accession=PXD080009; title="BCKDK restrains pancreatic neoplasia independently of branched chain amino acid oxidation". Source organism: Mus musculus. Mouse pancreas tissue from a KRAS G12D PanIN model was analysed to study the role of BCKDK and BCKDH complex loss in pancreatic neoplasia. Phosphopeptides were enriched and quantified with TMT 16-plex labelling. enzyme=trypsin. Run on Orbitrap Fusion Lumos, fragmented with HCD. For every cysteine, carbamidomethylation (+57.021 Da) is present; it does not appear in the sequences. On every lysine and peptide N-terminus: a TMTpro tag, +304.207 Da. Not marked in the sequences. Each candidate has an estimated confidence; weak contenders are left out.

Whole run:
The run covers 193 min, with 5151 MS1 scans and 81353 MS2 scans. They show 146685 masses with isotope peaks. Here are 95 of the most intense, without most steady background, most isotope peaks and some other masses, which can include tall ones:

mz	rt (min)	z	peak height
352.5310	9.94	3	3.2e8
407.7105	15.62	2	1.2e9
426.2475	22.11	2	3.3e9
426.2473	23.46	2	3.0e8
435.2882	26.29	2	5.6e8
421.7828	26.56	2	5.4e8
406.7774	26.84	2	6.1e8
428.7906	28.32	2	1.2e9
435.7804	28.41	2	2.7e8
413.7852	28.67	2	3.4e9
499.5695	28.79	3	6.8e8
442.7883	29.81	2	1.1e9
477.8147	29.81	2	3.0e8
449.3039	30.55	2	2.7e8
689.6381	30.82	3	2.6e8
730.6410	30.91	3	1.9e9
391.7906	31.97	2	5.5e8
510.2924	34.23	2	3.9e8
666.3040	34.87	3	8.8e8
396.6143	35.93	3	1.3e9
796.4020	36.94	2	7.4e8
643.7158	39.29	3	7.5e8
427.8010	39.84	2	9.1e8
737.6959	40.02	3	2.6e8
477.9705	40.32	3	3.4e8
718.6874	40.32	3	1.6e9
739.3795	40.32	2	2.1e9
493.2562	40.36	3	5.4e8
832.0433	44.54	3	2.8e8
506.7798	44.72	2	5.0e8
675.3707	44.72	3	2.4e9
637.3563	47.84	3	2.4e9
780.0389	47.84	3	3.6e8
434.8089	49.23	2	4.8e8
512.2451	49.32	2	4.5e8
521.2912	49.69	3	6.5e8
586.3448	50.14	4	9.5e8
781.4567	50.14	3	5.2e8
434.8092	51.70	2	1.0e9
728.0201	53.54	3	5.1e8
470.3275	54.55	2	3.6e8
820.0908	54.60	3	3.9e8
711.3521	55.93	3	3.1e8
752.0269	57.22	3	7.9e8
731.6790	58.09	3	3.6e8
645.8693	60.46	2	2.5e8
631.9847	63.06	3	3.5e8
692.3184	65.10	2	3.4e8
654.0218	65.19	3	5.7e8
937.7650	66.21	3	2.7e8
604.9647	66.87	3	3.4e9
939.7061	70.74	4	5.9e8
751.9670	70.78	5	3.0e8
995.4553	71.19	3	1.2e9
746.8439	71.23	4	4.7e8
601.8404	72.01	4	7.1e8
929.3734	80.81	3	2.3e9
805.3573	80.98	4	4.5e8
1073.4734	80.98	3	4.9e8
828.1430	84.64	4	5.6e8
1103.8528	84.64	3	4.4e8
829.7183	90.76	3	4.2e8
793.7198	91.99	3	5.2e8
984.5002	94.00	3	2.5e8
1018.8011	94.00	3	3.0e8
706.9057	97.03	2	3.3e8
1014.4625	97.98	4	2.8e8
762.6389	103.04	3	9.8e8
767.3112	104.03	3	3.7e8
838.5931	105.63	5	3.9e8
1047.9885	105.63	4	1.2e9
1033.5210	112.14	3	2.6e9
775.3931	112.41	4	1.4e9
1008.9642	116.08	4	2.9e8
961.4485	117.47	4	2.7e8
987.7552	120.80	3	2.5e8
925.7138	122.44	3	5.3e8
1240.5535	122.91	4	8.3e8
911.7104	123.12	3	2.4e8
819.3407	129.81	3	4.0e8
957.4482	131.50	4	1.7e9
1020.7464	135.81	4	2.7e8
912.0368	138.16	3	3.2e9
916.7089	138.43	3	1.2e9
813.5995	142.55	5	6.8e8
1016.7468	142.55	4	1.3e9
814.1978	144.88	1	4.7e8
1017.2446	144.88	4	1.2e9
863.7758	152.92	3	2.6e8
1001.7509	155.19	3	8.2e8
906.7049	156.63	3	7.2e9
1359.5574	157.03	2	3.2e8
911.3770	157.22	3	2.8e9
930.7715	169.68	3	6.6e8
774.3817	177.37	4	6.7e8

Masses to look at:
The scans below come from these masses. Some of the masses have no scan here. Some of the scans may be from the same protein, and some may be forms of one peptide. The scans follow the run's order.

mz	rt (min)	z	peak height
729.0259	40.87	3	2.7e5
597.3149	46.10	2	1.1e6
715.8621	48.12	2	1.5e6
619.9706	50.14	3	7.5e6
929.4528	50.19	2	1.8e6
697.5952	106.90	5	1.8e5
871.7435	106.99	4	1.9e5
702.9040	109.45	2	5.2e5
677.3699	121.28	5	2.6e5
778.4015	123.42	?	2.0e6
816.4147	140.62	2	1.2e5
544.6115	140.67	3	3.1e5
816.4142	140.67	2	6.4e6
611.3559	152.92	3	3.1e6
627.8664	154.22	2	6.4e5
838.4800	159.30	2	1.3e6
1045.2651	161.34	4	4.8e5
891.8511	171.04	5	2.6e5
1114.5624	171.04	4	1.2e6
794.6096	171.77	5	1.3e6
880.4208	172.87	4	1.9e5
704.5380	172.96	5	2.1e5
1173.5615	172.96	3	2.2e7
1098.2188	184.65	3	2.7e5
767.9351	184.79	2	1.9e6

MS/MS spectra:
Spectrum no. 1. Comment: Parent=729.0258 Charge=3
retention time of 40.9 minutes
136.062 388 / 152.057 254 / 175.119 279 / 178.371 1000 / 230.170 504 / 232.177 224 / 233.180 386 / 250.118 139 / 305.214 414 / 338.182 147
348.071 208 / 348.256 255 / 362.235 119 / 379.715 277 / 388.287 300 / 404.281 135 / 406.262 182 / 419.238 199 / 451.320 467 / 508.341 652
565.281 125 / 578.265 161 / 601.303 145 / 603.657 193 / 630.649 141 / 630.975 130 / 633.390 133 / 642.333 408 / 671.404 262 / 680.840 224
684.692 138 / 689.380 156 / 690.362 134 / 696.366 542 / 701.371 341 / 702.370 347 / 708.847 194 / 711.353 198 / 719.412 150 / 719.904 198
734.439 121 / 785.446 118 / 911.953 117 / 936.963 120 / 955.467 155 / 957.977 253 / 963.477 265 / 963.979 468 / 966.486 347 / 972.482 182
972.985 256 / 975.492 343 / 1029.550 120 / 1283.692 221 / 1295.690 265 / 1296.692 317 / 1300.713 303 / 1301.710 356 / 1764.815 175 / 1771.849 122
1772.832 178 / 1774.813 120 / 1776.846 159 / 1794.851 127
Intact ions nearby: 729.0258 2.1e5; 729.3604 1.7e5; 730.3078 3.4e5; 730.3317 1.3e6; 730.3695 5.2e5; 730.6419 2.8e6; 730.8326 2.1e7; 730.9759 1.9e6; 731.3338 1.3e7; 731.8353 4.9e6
Matches: {"GNRGS[+79.9663]GGGQGSTNYGK": "high"}
Fragment annotation:
m/z 305.214: cleaved tag
m/z 362.235: b1
m/z 379.715: b5-H3PO4++
m/z 451.320: y1
m/z 508.341: y2
m/z 578.265: b9++
m/z 601.303: b11-H3PO4++
m/z 671.404: y3
m/z 696.366: precursor-H3PO4+++
m/z 708.847: b13-H3PO4++
m/z 785.446: y4

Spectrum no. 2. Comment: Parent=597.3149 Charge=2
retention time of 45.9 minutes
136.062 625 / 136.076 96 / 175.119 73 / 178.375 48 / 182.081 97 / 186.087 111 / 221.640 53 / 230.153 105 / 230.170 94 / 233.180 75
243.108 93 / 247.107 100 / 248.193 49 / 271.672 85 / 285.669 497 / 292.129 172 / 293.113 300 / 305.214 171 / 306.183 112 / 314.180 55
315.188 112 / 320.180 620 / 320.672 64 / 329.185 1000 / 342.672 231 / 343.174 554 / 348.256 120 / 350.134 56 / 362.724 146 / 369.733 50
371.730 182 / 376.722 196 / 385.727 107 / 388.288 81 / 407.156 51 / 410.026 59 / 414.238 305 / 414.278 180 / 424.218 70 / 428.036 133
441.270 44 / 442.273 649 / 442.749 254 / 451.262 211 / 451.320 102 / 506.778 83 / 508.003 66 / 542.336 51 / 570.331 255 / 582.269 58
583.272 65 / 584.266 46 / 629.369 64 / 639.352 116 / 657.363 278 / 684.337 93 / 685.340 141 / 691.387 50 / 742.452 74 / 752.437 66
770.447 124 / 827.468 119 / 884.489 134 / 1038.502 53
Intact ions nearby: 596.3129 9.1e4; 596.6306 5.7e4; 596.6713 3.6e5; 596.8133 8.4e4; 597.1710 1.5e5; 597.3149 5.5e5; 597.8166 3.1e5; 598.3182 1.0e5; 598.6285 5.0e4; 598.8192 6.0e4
Matches: {"HQSLGGQY": "very high"}
Fragment annotation:
m/z 136.076: immonium Y
m/z 182.081: y1
m/z 243.108: internal GGQ
m/z 292.129: y2-H2O
m/z 293.113: y2-NH3
m/z 305.214: cleaved tag
m/z 350.134: y3-NH3
m/z 376.722: b4-H2O++
m/z 385.727: b4++
m/z 407.156: y4-NH3
m/z 414.238: b5++
m/z 414.278: a1
m/z 442.273: b1
m/z 442.749: b6++
m/z 506.778: b7++
m/z 542.336: a2
m/z 570.331: b2
m/z 629.369: a3
m/z 639.352: b3-H2O
m/z 657.363: b3
m/z 742.452: a4
m/z 752.437: b4-H2O
m/z 770.447: b4
m/z 827.468: b5
m/z 884.489: b6

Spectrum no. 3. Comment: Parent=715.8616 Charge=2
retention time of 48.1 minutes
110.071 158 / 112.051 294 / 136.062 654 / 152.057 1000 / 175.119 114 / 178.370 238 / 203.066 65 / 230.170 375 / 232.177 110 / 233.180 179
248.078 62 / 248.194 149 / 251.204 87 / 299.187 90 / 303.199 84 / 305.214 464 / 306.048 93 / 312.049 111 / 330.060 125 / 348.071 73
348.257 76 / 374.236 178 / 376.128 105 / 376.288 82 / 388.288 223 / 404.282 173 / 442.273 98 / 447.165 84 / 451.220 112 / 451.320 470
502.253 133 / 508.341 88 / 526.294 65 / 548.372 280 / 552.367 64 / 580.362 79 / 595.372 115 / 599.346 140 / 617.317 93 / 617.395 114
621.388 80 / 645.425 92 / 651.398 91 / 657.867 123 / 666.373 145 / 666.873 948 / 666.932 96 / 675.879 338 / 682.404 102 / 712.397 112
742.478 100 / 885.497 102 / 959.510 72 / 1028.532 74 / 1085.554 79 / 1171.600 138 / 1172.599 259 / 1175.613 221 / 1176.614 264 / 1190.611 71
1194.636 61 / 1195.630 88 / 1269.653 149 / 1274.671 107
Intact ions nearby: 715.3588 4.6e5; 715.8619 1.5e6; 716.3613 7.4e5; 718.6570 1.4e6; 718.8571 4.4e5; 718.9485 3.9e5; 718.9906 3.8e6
Matches: {"S[+79.9663]GGYSSGK": "very high"}
Fragment annotation:
m/z 305.214: cleaved tag
m/z 451.320: y1
m/z 508.341: y2
m/z 595.372: y3
m/z 666.873: precursor-H3PO4++
m/z 682.404: y4
m/z 959.510: y7

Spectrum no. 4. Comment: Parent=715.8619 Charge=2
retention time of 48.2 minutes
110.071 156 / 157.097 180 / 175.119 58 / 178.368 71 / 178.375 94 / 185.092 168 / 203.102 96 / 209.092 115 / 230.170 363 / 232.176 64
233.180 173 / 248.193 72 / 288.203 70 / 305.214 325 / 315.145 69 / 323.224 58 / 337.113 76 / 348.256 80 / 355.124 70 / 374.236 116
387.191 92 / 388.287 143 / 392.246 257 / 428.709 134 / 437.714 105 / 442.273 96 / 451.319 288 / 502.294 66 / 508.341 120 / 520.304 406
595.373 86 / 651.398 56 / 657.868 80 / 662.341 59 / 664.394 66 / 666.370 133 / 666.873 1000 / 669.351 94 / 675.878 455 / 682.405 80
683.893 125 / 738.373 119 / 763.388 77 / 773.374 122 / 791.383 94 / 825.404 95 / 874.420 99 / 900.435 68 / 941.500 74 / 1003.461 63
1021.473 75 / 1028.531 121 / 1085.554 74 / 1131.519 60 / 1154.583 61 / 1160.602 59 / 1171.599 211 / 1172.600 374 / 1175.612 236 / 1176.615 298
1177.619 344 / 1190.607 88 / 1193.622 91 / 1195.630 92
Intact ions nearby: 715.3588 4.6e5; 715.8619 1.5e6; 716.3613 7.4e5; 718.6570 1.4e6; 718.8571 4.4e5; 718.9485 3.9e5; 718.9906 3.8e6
The same precursor as scan 3 and at about the same time. A modification may sit on another residue here, which would move the fragments between the two sites. The peaks in common include that scan's y1, y2 and y3.
Matches: {"SGGYS[+79.9663]SGK": "high"}
Fragment annotation:
m/z 305.214: cleaved tag
m/z 392.246: b1
m/z 451.319: y1
m/z 508.341: y2
m/z 595.373: y3
m/z 664.394: y4-H3PO4
m/z 666.873: precursor-H3PO4++
m/z 669.351: b4
m/z 738.373: b5-H3PO4
m/z 825.404: b6-H3PO4
m/z 941.500: y7-H3PO4
m/z 1021.473: y7-H2O

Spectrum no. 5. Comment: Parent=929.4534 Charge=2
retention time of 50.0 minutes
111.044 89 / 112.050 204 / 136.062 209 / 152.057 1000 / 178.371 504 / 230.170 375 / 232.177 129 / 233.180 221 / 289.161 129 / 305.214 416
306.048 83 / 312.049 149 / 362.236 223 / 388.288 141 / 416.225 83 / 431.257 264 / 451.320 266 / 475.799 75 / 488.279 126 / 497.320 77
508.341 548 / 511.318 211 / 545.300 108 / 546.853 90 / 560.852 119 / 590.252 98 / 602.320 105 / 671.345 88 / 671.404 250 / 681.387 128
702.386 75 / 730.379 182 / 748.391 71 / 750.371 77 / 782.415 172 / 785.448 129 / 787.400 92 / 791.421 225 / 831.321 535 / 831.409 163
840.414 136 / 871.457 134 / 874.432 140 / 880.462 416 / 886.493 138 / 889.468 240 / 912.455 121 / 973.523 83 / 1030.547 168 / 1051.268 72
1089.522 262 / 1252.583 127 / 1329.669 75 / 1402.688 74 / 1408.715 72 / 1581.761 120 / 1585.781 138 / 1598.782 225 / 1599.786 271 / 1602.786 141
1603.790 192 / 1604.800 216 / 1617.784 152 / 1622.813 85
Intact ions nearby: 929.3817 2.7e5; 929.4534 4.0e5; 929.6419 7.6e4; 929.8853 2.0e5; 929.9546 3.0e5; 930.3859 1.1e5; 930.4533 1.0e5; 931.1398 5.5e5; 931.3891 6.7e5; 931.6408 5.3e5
Compared with scan 1, this peptide measures about 327.16 Da lighter. Shared peaks include that scan's b1, y1, y2, y3 and y4.
Matches: {"GS[+79.9663]GGGQGSTNYGK": "very high"}
Fragment annotation:
m/z 305.214: cleaved tag
m/z 362.236: b1
m/z 431.257: b2-H3PO4
m/z 451.320: y1
m/z 488.279: b3-H3PO4
m/z 508.341: y2
m/z 545.300: b4-H3PO4
m/z 602.320: b5-H3PO4
m/z 671.404: y3
m/z 730.379: b6-H3PO4
m/z 785.448: y4
m/z 787.400: b7-H3PO4
m/z 874.432: b8-H3PO4
m/z 880.462: precursor-H3PO4++
m/z 886.493: y5
m/z 973.523: y6
m/z 1030.547: y7
m/z 1089.522: b10-H3PO4
m/z 1252.583: b11-H3PO4
m/z 1329.669: y11

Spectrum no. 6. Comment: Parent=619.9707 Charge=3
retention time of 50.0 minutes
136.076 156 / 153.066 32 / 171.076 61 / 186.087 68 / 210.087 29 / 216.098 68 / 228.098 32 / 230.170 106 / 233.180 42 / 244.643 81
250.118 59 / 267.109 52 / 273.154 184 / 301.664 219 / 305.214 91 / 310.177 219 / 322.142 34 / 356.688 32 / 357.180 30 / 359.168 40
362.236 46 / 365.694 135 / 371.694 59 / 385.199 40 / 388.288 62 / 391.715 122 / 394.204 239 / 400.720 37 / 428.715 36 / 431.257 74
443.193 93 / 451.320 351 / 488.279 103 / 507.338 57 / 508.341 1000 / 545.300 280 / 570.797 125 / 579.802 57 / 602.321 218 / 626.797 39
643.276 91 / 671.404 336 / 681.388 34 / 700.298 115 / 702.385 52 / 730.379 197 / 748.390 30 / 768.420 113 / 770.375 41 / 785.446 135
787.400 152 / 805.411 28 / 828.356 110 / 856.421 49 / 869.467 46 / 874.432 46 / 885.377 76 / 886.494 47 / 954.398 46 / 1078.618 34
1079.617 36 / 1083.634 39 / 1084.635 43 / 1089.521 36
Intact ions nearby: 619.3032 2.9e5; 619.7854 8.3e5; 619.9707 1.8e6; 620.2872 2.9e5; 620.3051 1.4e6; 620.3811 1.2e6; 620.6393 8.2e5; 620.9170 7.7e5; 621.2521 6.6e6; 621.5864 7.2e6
The same neutral mass as scan 5, in a different charge state and at about the same time. The peaks in common include scan 5's b1, y1, y2, y3, y4 and y5.
Matches: {"GS[+79.9663]GGGQGSTNYGK": "very high"}
Fragment annotation:
m/z 136.076: immonium Y
m/z 186.087: internal GQ
m/z 216.098: internal TN
m/z 305.214: cleaved tag
m/z 362.236: b1
m/z 431.257: b2-H3PO4
m/z 451.320: y1
m/z 488.279: b3-H3PO4
m/z 508.341: y2
m/z 545.300: b4-H3PO4
m/z 570.797: y8-H2O++
m/z 579.802: y8++
m/z 602.321: b5-H3PO4
m/z 643.276: b4
m/z 671.404: y3
m/z 700.298: b5
m/z 730.379: b6-H3PO4
m/z 768.420: y4-NH3
m/z 785.446: y4
m/z 787.400: b7-H3PO4
m/z 828.356: b6
m/z 869.467: y5-NH3
m/z 874.432: b8-H3PO4
m/z 885.377: b7
m/z 886.494: y5
m/z 954.398: b8-H2O
m/z 1089.521: b10-H3PO4

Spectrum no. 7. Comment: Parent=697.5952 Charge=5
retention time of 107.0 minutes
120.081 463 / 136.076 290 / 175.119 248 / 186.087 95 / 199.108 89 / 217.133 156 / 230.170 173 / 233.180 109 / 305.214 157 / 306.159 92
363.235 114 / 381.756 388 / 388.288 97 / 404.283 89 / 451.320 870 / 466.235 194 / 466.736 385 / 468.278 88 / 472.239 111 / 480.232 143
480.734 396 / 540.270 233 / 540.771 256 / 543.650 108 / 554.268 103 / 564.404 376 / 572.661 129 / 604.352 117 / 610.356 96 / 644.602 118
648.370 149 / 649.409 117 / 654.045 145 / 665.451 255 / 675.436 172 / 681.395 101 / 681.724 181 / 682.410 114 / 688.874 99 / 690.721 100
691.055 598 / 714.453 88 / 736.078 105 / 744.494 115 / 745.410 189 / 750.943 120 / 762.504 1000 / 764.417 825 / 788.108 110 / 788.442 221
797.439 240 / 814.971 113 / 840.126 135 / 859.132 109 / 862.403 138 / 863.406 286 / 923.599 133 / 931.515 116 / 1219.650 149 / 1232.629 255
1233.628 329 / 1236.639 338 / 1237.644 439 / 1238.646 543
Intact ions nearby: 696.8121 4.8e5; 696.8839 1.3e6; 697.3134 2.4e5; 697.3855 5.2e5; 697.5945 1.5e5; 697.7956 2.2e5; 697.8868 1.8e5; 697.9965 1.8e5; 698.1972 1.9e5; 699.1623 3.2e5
Matches: {"VGAVNADKHQSLGGQYGVQGFPTIK": "very high"}
Fragment annotation:
m/z 120.081: immonium F
m/z 136.076: immonium Y
m/z 186.087: internal NA
m/z 199.108: internal PT
m/z 305.214: cleaved tag
m/z 381.756: y4++
m/z 404.283: b1
m/z 451.320: y1
m/z 543.650: b10+++
m/z 564.404: y2
m/z 572.661: b11+++
m/z 610.356: b12+++
m/z 648.370: b14+++
m/z 665.451: y3
m/z 682.410: b8++
m/z 691.055: b15+++
m/z 744.494: y4-H2O
m/z 745.410: b16+++
m/z 750.943: b9++
m/z 762.504: y4
m/z 764.417: b17+++
m/z 797.439: b18+++
m/z 814.971: b10++
m/z 840.126: b19+++
m/z 859.132: b20+++
m/z 931.515: b7

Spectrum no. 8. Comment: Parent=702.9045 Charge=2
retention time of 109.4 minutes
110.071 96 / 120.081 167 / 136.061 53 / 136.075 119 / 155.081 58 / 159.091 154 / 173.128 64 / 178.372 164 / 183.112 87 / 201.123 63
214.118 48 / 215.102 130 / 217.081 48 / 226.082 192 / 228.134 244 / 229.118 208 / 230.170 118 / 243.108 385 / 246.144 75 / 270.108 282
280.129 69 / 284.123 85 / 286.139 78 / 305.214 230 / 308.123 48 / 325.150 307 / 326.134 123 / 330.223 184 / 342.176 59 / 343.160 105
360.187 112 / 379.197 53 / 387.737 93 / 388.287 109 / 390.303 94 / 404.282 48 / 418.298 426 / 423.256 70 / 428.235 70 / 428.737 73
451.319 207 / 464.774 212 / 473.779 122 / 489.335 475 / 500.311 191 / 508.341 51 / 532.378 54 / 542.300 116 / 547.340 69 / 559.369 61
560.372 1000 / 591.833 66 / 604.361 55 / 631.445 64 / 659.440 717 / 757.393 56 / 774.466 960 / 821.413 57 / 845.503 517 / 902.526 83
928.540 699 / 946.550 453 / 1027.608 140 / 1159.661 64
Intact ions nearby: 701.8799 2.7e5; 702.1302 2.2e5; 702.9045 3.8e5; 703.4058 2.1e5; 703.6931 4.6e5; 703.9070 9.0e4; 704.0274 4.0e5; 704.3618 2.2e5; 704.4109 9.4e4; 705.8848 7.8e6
Matches: {"LAAVDATVNQV": "very high"}
Fragment annotation:
m/z 173.128: internal TV-CO
m/z 183.112: internal TV-H2O
m/z 201.123: internal TV
m/z 214.118: internal VN
m/z 215.102: internal VD
m/z 228.134: y2-H2O
m/z 229.118: y2-NH3
m/z 243.108: internal NQ
m/z 246.144: y2
m/z 286.139: internal AVD
m/z 305.214: cleaved tag
m/z 342.176: y3-H2O
m/z 343.160: y3-NH3
m/z 360.187: y3
m/z 390.303: a1
m/z 418.298: b1
m/z 489.335: b2
m/z 532.378: a3
m/z 560.372: b3
m/z 631.445: a4
m/z 659.440: b4
m/z 774.466: b5
m/z 845.503: b6
m/z 928.540: b7-H2O
m/z 946.550: b7
m/z 1027.608: b8-H2O
m/z 1159.661: b9

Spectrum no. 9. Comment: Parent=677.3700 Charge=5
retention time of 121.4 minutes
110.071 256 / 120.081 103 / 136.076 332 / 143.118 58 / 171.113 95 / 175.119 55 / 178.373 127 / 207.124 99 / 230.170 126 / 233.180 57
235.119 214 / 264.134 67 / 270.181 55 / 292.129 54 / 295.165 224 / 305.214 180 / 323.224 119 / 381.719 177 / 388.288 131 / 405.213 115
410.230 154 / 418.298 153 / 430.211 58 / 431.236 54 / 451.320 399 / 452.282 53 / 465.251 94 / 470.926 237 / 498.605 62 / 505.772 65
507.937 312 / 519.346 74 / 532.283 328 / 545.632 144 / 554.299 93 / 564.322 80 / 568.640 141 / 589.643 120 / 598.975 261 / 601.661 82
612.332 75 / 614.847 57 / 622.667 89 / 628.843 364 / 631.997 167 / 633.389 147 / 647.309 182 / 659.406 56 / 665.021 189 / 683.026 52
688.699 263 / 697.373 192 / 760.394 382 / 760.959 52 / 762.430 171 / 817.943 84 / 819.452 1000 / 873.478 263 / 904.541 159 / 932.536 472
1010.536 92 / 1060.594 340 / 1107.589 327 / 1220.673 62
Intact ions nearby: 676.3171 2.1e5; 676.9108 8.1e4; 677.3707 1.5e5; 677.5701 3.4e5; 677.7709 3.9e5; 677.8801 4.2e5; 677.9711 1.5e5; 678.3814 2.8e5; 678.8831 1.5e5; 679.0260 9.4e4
Matches: {"KTCEEHQLCVVAVLPHILDTGAAGR": "very high"}
Fragment annotation:
m/z 110.071: immonium H
m/z 175.119: y1
m/z 270.181: internal VVA
m/z 305.214: cleaved tag
m/z 430.211: internal CVVA
m/z 431.236: y5
m/z 465.251: b6+++
m/z 505.772: y10++
m/z 507.937: b7+++
m/z 532.283: y6
m/z 545.632: b8+++
m/z 554.299: y11++
m/z 564.322: b4++
m/z 598.975: b9+++
m/z 628.843: b5++
m/z 631.997: b10+++
m/z 647.309: y7
m/z 665.021: b11+++
m/z 688.699: b12+++
m/z 697.373: b6++
m/z 760.394: y8
m/z 817.943: b8++
m/z 873.478: y9
m/z 1010.536: y10
m/z 1107.589: y11
m/z 1220.673: y12

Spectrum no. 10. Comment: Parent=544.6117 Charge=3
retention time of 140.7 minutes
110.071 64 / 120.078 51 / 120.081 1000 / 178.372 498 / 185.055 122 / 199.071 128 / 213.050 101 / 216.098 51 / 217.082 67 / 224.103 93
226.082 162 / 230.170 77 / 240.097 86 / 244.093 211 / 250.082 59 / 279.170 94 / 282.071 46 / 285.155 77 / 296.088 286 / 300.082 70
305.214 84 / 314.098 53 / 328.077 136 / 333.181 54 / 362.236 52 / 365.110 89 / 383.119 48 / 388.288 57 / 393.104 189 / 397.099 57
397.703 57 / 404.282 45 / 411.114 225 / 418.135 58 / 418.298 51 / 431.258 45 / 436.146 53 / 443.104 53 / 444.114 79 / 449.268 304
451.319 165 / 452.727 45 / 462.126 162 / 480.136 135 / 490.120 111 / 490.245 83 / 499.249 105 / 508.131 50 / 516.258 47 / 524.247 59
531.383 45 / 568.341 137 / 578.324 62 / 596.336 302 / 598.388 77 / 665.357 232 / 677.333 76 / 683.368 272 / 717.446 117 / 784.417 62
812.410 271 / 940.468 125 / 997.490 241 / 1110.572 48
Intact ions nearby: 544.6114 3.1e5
Matches: {"GSFSEQGINEFL": "very high"}
Fragment annotation:
m/z 120.081: immonium F
m/z 279.170: y2
m/z 285.155: internal GIN
m/z 305.214: cleaved tag
m/z 362.236: b1
m/z 431.258: b2-H2O
m/z 449.268: b2
m/z 568.341: a3
m/z 578.324: b3-H2O
m/z 596.336: b3
m/z 665.357: b4-H2O
m/z 683.368: b4
m/z 784.417: a5
m/z 812.410: b5
m/z 940.468: b6
m/z 997.490: b7
m/z 1110.572: b8

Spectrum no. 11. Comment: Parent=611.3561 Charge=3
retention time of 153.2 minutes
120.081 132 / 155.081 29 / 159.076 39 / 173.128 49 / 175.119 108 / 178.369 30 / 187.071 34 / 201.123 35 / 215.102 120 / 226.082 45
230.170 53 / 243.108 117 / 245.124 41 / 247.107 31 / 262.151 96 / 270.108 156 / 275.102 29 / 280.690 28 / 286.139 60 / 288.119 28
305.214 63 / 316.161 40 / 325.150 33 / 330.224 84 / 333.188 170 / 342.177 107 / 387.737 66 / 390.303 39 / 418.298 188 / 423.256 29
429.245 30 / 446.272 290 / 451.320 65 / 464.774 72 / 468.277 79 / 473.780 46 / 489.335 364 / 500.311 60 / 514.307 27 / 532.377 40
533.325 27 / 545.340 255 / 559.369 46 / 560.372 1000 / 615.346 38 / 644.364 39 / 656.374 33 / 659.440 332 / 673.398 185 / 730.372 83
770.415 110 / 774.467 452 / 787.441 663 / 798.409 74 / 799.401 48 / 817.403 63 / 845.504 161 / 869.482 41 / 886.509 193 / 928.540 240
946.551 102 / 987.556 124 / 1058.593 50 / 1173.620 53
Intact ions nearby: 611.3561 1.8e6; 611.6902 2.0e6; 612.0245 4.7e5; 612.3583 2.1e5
Compared with scan 8, the neutral mass is about 427.25 Da heavier. The peaks in common include that scan's b1, b2, b3, b4, b5, b6 and b7. Shifted by that mass: that scan's y2 to 673.398 (y6 here), y3 to 787.441 (y7 here).
Matches: {"LAAVDATVNQVLASR": "very high"}
Fragment annotation:
m/z 159.076: internal AS
m/z 173.128: internal TV-CO
m/z 175.119: y1
m/z 187.071: internal DA
m/z 201.123: internal TV
m/z 215.102: internal VD
m/z 243.108: internal NQ
m/z 245.124: y2-NH3
m/z 262.151: y2
m/z 270.108: internal DAT-H2O
m/z 286.139: internal AVD
m/z 288.119: internal DAT
m/z 305.214: cleaved tag
m/z 316.161: y3-NH3
m/z 333.188: y3
m/z 342.177: internal VNQ
m/z 390.303: a1
m/z 418.298: b1
m/z 429.245: y4-NH3
m/z 446.272: y4
m/z 489.335: b2
m/z 532.377: a3
m/z 545.340: y5
m/z 560.372: b3
m/z 656.374: y6-NH3
m/z 659.440: b4
m/z 673.398: y6
m/z 770.415: y7-NH3
m/z 774.467: b5
m/z 787.441: y7
m/z 845.504: b6
m/z 869.482: y8-NH3
m/z 886.509: y8
m/z 928.540: b7-H2O
m/z 946.551: b7
m/z 987.556: y9
m/z 1058.593: y10
m/z 1173.620: y11

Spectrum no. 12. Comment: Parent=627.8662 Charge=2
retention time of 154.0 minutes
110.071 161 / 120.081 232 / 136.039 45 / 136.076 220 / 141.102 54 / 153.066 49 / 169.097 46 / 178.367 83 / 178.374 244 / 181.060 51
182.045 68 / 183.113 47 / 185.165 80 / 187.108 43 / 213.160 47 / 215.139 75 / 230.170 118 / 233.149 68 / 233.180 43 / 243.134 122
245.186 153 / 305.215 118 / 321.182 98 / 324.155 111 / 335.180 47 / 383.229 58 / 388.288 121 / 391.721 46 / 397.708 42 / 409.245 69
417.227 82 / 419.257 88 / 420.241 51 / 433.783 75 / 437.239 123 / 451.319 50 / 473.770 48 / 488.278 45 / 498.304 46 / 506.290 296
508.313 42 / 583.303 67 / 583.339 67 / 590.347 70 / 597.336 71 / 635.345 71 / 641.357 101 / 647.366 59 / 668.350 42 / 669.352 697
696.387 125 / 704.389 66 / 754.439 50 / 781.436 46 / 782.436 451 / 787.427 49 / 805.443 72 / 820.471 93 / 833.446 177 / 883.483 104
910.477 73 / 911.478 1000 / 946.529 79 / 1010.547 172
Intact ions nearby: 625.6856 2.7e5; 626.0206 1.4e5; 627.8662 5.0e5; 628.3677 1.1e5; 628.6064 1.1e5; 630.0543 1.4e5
Matches: {"NSYLEVLL": "very high"}
Fragment annotation:
m/z 136.076: immonium Y
m/z 185.165: internal VL-CO
m/z 213.160: internal VL
m/z 215.139: internal LE-CO
m/z 243.134: internal LE
m/z 245.186: y2
m/z 305.215: cleaved tag
m/z 419.257: b1
m/z 488.278: b2-H2O
m/z 506.290: b2
m/z 641.357: a3
m/z 669.352: b3
m/z 754.439: a4
m/z 782.436: b4
m/z 883.483: a5
m/z 911.478: b5
m/z 1010.547: b6

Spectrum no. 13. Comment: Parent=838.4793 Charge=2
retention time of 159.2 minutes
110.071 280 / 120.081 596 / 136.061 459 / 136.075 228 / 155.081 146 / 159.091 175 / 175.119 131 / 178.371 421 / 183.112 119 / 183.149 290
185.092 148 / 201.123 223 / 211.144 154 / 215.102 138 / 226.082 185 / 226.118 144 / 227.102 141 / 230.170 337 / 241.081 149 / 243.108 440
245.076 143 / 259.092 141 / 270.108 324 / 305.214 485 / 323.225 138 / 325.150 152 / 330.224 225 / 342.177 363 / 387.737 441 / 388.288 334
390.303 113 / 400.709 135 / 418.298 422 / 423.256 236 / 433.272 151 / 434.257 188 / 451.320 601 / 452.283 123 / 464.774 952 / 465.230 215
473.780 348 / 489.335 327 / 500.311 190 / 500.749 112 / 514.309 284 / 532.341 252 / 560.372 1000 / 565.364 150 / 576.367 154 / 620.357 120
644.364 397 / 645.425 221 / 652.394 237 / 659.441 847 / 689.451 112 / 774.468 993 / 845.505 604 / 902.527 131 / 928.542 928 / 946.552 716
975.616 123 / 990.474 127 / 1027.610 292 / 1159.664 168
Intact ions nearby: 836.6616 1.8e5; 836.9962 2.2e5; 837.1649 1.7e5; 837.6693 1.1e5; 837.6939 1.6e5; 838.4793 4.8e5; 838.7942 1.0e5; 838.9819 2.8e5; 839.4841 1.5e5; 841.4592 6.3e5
Relative to scan 11, this peptide measures about 156.10 Da lighter. The peaks in common include that scan's b1, b2, b3, b4, b5, b6 and b7.
Matches: {"LAAVDATVNQVLAS": "very high"}
Fragment annotation:
m/z 305.214: cleaved tag
m/z 342.177: internal VNQ
m/z 390.303: a1
m/z 418.298: b1
m/z 489.335: b2
m/z 560.372: b3
m/z 659.441: b4
m/z 774.468: b5
m/z 845.505: b6
m/z 928.542: b7-H2O
m/z 946.552: b7
m/z 1027.610: b8-H2O
m/z 1159.664: b9

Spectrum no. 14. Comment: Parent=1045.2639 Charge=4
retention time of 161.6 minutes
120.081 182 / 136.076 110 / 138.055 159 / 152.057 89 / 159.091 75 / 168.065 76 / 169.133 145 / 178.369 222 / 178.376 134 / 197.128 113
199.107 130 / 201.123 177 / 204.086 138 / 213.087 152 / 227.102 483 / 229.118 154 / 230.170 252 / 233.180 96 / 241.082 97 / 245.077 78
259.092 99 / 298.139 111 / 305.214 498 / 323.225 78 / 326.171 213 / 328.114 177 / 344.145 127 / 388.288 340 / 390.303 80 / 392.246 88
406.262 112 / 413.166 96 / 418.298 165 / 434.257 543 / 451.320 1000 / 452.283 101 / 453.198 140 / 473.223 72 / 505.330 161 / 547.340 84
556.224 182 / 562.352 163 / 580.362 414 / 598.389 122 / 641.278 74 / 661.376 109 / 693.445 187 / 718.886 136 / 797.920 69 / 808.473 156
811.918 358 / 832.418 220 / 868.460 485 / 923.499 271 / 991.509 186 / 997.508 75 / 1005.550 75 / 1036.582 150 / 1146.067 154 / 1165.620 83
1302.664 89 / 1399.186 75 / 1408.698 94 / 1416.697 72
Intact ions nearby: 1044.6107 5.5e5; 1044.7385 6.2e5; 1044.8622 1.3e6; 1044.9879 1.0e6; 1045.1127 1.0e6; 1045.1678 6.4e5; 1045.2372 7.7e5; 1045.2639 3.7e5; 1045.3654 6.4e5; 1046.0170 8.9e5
Matches: {"EPWDGKDGELPVEDDIDLS[+79.9663]DVELDDLEK": "very high"}
Fragment annotation:
m/z 159.091: immonium W
m/z 169.133: internal PV-CO
m/z 197.128: internal PV
m/z 201.123: internal VE-CO
m/z 229.118: internal VE
m/z 245.077: internal ED
m/z 305.214: cleaved tag
m/z 326.171: internal PVE
m/z 344.145: internal VED
m/z 406.262: a1
m/z 434.257: b1
m/z 451.320: y1
m/z 556.224: internal PVEDD
m/z 562.352: y2-H2O
m/z 580.362: y2
m/z 661.376: b6++
m/z 693.445: y3
m/z 718.886: b7++
m/z 808.473: y4
m/z 811.918: b9++
m/z 832.418: b4
m/z 868.460: b10++
m/z 923.499: y5
m/z 1036.582: y6
m/z 1146.067: b15++
m/z 1165.620: y7
m/z 1408.698: b20-H3PO4++

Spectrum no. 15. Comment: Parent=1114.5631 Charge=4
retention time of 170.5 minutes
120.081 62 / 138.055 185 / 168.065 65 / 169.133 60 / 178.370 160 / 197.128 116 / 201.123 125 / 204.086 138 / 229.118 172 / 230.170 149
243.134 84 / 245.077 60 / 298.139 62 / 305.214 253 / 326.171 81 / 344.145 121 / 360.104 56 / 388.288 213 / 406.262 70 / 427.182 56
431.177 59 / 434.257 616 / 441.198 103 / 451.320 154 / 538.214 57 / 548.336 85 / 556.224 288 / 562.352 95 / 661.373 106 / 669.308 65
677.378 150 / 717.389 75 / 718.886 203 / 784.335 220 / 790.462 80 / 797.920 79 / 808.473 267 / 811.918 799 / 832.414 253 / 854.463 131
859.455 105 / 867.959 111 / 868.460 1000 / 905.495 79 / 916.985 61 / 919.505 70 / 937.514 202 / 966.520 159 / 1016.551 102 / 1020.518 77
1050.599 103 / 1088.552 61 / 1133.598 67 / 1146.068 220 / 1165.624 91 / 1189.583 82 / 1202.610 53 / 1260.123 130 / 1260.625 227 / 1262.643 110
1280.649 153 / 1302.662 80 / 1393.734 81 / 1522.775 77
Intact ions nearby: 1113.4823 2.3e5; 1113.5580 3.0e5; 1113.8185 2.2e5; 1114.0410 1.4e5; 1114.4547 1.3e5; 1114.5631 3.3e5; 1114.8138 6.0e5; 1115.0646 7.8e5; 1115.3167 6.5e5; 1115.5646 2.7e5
Relative to scan 14, this peptide measures about 277.20 Da heavier. Recurring here: scan 14's b1, b4, b6++, b7++, b9++, b10++ and b15++.
Matches: {"EPWDGKDGELPVEDDIDLSDVELDDLEKDEL": "very high"}
Fragment annotation:
m/z 169.133: internal PV-CO
m/z 197.128: internal PV
m/z 201.123: internal LS
m/z 229.118: internal VE
m/z 243.134: y2-H2O
m/z 245.077: internal ED
m/z 305.214: cleaved tag
m/z 326.171: internal PVE
m/z 344.145: internal VED
m/z 360.104: internal EDD
m/z 406.262: a1
m/z 431.177: internal DLSD
m/z 434.257: b1
m/z 441.198: internal PVED
m/z 548.336: internal KD
m/z 556.224: internal PVEDD
m/z 562.352: internal EK
m/z 661.373: b6++
m/z 669.308: internal PVEDDI
m/z 677.378: internal EKD
m/z 717.389: b3
m/z 718.886: b7++
m/z 790.462: y4-H2O
m/z 808.473: y4
m/z 811.918: b9++
m/z 832.414: b4
m/z 859.455: b10-H2O++
m/z 868.460: b10++
m/z 916.985: b11++
m/z 919.505: y5-H2O
m/z 937.514: y5
m/z 966.520: b12++
m/z 1050.599: y6
m/z 1088.552: b14++
m/z 1146.068: b15++
m/z 1165.624: y7
m/z 1202.610: b16++
m/z 1260.123: b17++
m/z 1260.625: b17++ 13C
m/z 1262.643: y8-H2O
m/z 1280.649: y8
m/z 1393.734: y9
m/z 1522.775: y10

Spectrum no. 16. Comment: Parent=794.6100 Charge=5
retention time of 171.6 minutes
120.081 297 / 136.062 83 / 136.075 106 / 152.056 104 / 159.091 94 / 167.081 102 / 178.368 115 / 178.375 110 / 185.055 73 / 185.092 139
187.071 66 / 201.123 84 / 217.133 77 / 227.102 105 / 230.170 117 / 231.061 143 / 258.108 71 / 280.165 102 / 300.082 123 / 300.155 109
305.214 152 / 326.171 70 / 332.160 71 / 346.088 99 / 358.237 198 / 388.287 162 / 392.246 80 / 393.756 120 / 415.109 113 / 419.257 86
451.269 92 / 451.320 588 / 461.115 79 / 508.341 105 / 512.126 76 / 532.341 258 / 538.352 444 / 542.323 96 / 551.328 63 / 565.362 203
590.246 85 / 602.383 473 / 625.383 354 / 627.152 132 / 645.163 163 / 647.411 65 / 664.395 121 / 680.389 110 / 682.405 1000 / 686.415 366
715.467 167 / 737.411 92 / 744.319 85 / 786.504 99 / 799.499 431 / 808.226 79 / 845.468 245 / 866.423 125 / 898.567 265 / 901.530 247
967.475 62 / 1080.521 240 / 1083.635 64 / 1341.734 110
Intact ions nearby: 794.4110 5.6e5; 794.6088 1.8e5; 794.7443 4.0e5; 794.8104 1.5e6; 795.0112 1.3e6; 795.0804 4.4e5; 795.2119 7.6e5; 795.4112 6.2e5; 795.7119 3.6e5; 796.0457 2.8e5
Matches: {"SPIIADLSLSLPSIPEVAS[+79.9663]DDERVDEVGDGGK": "moderate", "SPIIADLS[+79.9663]LSLPSIPEVASDDERVDEVGDGGK": "very low"}
Fragment annotation (best match):
m/z 300.155: internal IAD
m/z 305.214: cleaved tag
m/z 326.171: internal PEV
m/z 392.246: b1
m/z 451.320: y1
m/z 508.341: y2
m/z 565.362: y3
m/z 602.383: b3
m/z 680.389: y4
m/z 715.467: b4
m/z 737.411: y5
m/z 786.504: b5
m/z 901.530: b6
m/z 967.475: y16-H3PO4++
m/z 1080.521: y18-H3PO4++
m/z 1083.635: b8-H2O

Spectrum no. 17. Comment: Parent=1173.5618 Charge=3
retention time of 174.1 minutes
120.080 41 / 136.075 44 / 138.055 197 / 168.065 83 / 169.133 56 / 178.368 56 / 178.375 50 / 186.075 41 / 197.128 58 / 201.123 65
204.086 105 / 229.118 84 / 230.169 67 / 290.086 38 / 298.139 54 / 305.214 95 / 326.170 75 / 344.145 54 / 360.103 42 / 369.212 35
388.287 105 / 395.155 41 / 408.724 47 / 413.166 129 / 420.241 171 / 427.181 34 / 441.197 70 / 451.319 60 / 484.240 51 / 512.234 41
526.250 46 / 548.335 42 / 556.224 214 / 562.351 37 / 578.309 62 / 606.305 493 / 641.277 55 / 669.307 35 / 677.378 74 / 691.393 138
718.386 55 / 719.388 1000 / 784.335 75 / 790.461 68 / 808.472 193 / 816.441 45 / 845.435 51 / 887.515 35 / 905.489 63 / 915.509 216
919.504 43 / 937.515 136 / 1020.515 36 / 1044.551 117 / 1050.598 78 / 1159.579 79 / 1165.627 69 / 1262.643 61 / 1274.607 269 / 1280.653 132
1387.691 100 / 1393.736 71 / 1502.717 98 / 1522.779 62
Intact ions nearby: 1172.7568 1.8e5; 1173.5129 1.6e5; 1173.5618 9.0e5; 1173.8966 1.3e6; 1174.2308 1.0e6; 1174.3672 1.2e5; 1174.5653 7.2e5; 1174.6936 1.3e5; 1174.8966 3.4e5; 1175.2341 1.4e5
Compared with scan 15, the neutral mass is about 936.56 Da lighter. Shared peaks include scan 15's y4, y5, y6, y7, y8, y9 and y10.
Matches: {"DGELPVEDDIDLS[+79.9663]DVELDDLEKDEL": "very high"}
Fragment annotation:
m/z 169.133: internal PV-CO
m/z 197.128: internal PV
m/z 201.123: internal VE-CO
m/z 229.118: internal VE
m/z 305.214: cleaved tag
m/z 326.170: internal PVE
m/z 344.145: internal VED
m/z 360.103: internal EDD
m/z 420.241: b1
m/z 441.197: internal PVED
m/z 548.335: internal KD
m/z 556.224: internal PVEDD
m/z 562.351: internal EK
m/z 578.309: a3
m/z 606.305: b3
m/z 669.307: internal PVEDDI
m/z 677.378: internal EKD
m/z 691.393: a4
m/z 719.388: b4
m/z 790.461: y4-H2O
m/z 808.472: y4
m/z 816.441: b5
m/z 887.515: a6
m/z 915.509: b6
m/z 919.504: y5-H2O
m/z 937.515: y5
m/z 1044.551: b7
m/z 1050.598: y6
m/z 1159.579: b8
m/z 1165.627: y7
m/z 1262.643: y8-H2O
m/z 1274.607: b9
m/z 1280.653: y8
m/z 1387.691: b10
m/z 1393.736: y9
m/z 1502.717: b11
m/z 1522.779: y10

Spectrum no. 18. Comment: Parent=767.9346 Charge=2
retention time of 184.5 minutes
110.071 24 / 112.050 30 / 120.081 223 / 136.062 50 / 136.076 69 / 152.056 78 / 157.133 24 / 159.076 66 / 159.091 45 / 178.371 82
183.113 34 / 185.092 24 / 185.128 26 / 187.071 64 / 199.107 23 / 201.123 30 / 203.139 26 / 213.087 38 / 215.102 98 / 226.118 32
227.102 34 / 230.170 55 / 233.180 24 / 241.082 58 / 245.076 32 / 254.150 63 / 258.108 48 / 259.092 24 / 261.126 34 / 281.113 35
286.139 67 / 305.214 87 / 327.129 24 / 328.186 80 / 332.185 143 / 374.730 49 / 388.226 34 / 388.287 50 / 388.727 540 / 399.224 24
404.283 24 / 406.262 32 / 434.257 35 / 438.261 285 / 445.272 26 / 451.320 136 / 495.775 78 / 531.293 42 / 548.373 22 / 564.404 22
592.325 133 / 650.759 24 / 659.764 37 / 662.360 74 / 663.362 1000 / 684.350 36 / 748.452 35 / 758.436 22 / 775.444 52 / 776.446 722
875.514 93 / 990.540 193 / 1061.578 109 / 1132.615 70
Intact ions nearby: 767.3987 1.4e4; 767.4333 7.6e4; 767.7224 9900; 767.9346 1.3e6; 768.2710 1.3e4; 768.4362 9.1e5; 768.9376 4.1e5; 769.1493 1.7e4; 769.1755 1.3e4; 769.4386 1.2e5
Matches: {"TGEAIVDAALSAL": "very high"}
Fragment annotation:
m/z 159.076: internal SA
m/z 183.113: internal LS-H2O
m/z 185.128: y2-H2O
m/z 187.071: internal GE
m/z 201.123: internal LS
m/z 203.139: y2
m/z 215.102: internal VD
m/z 258.108: internal GEA
m/z 286.139: internal VDA
m/z 305.214: cleaved tag
m/z 328.186: internal IVD
m/z 399.224: internal AIVD
m/z 406.262: b1
m/z 445.272: b2-H2O
m/z 592.325: b3
m/z 663.362: b4
m/z 748.452: a5
m/z 758.436: b5-H2O
m/z 776.446: b5
m/z 875.514: b6
m/z 990.540: b7
m/z 1061.578: b8
m/z 1132.615: b9

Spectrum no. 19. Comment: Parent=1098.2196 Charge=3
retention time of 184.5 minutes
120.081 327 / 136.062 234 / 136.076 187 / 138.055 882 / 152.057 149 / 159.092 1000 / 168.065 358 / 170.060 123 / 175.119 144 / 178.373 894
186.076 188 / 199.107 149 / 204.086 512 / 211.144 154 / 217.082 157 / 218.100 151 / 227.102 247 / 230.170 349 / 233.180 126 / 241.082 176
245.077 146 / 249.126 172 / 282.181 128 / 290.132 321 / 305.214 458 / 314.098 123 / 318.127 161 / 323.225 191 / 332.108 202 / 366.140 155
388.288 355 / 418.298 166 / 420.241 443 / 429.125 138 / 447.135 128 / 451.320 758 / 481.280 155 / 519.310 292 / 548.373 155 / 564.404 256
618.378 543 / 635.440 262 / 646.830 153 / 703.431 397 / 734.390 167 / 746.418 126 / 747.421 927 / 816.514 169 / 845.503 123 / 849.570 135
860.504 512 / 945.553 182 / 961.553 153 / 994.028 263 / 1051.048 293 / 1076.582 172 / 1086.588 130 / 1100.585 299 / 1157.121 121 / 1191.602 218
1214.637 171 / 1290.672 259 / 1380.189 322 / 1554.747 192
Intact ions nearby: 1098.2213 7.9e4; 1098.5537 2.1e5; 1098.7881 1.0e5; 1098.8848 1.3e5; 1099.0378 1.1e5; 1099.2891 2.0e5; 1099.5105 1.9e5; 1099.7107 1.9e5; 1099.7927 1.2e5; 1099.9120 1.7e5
Matches: {"DVVELTDDTFDKNVLDSEDVWMV": "very high"}
Fragment annotation:
m/z 120.081: immonium F
m/z 159.092: immonium W
m/z 249.126: y2
m/z 305.214: cleaved tag
m/z 314.098: internal TDD-H2O
m/z 332.108: internal TDD
m/z 420.241: b1
m/z 447.135: internal DSED
m/z 519.310: b2
m/z 618.378: b3
m/z 747.421: b4
m/z 860.504: b5
m/z 961.553: b6
m/z 994.028: b12++
m/z 1051.048: b13++
m/z 1076.582: b7
m/z 1100.585: b14++
m/z 1157.121: b15++
m/z 1191.602: b8
m/z 1214.637: b16++
m/z 1380.189: b19++
m/z 1554.747: b11

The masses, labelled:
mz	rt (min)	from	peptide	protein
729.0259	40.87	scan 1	GNRGS[+79.9663]GGGQGSTNYGK	Hnrnpab
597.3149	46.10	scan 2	HQSLGGQY	Pdia6
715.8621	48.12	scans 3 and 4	S[+79.9663]GGYSSGK	Pdia6
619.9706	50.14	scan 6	GS[+79.9663]GGGQGSTNYGK	Hnrnpab
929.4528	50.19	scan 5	GS[+79.9663]GGGQGSTNYGK	Hnrnpab
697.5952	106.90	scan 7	VGAVNADKHQSLGGQYGVQGFPTIK	Pdia6
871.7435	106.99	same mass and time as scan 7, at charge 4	VGAVNADKHQSLGGQYGVQGFPTIK	Pdia6
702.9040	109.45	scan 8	LAAVDATVNQV	Pdia6
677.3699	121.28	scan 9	KTCEEHQLCVVAVLPHILDTGAAGR	Pdia6
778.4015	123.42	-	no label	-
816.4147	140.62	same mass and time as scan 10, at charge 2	GSFSEQGINEFL	Pdia6
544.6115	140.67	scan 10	GSFSEQGINEFL	Pdia6
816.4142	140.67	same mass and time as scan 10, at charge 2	GSFSEQGINEFL	Pdia6
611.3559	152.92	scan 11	LAAVDATVNQVLASR	Pdia6
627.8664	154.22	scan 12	NSYLEVLL	Pdia6
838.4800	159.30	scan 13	LAAVDATVNQVLAS	Pdia6
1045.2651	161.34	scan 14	EPWDGKDGELPVEDDIDLS[+79.9663]DVELDDLEK	Pdia6
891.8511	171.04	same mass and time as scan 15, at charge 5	EPWDGKDGELPVEDDIDLSDVELDDLEKDEL	Pdia6
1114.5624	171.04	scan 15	EPWDGKDGELPVEDDIDLSDVELDDLEKDEL	Pdia6
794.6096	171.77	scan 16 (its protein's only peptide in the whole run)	SPIIADLSLSLPSIPEVAS[+79.9663]DDERVDEVGDGGK (site uncertain)	Rab11fip1 (rests on one peptide)
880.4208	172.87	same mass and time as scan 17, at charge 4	DGELPVEDDIDLS[+79.9663]DVELDDLEKDEL	Pdia6
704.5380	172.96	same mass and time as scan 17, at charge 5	DGELPVEDDIDLS[+79.9663]DVELDDLEKDEL	Pdia6
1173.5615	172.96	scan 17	DGELPVEDDIDLS[+79.9663]DVELDDLEKDEL	Pdia6
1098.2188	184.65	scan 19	DVVELTDDTFDKNVLDSEDVWMV	Pdia6
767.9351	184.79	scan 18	TGEAIVDAALSAL	Pdia6

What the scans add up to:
- Scans 1, 5 and 6: 2 peptides of Heterogeneous nuclear ribonucleoprotein A/B (Hnrnpab, Q99020). These scans cover residues 256-271 of its 285 residues.
- Scans 2, 3, 4, 7, 8, 9, 10, 11, 12, 13, 14, 15, 17, 18 and 19: 14 peptides of Protein disulfide-isomerase A6 (Pdia6, Q922R8). These scans cover residues 78-102, 119-131, 143-150, 161-183, 217-231, 289-321, 374-385 and 410-440 of its 440 residues.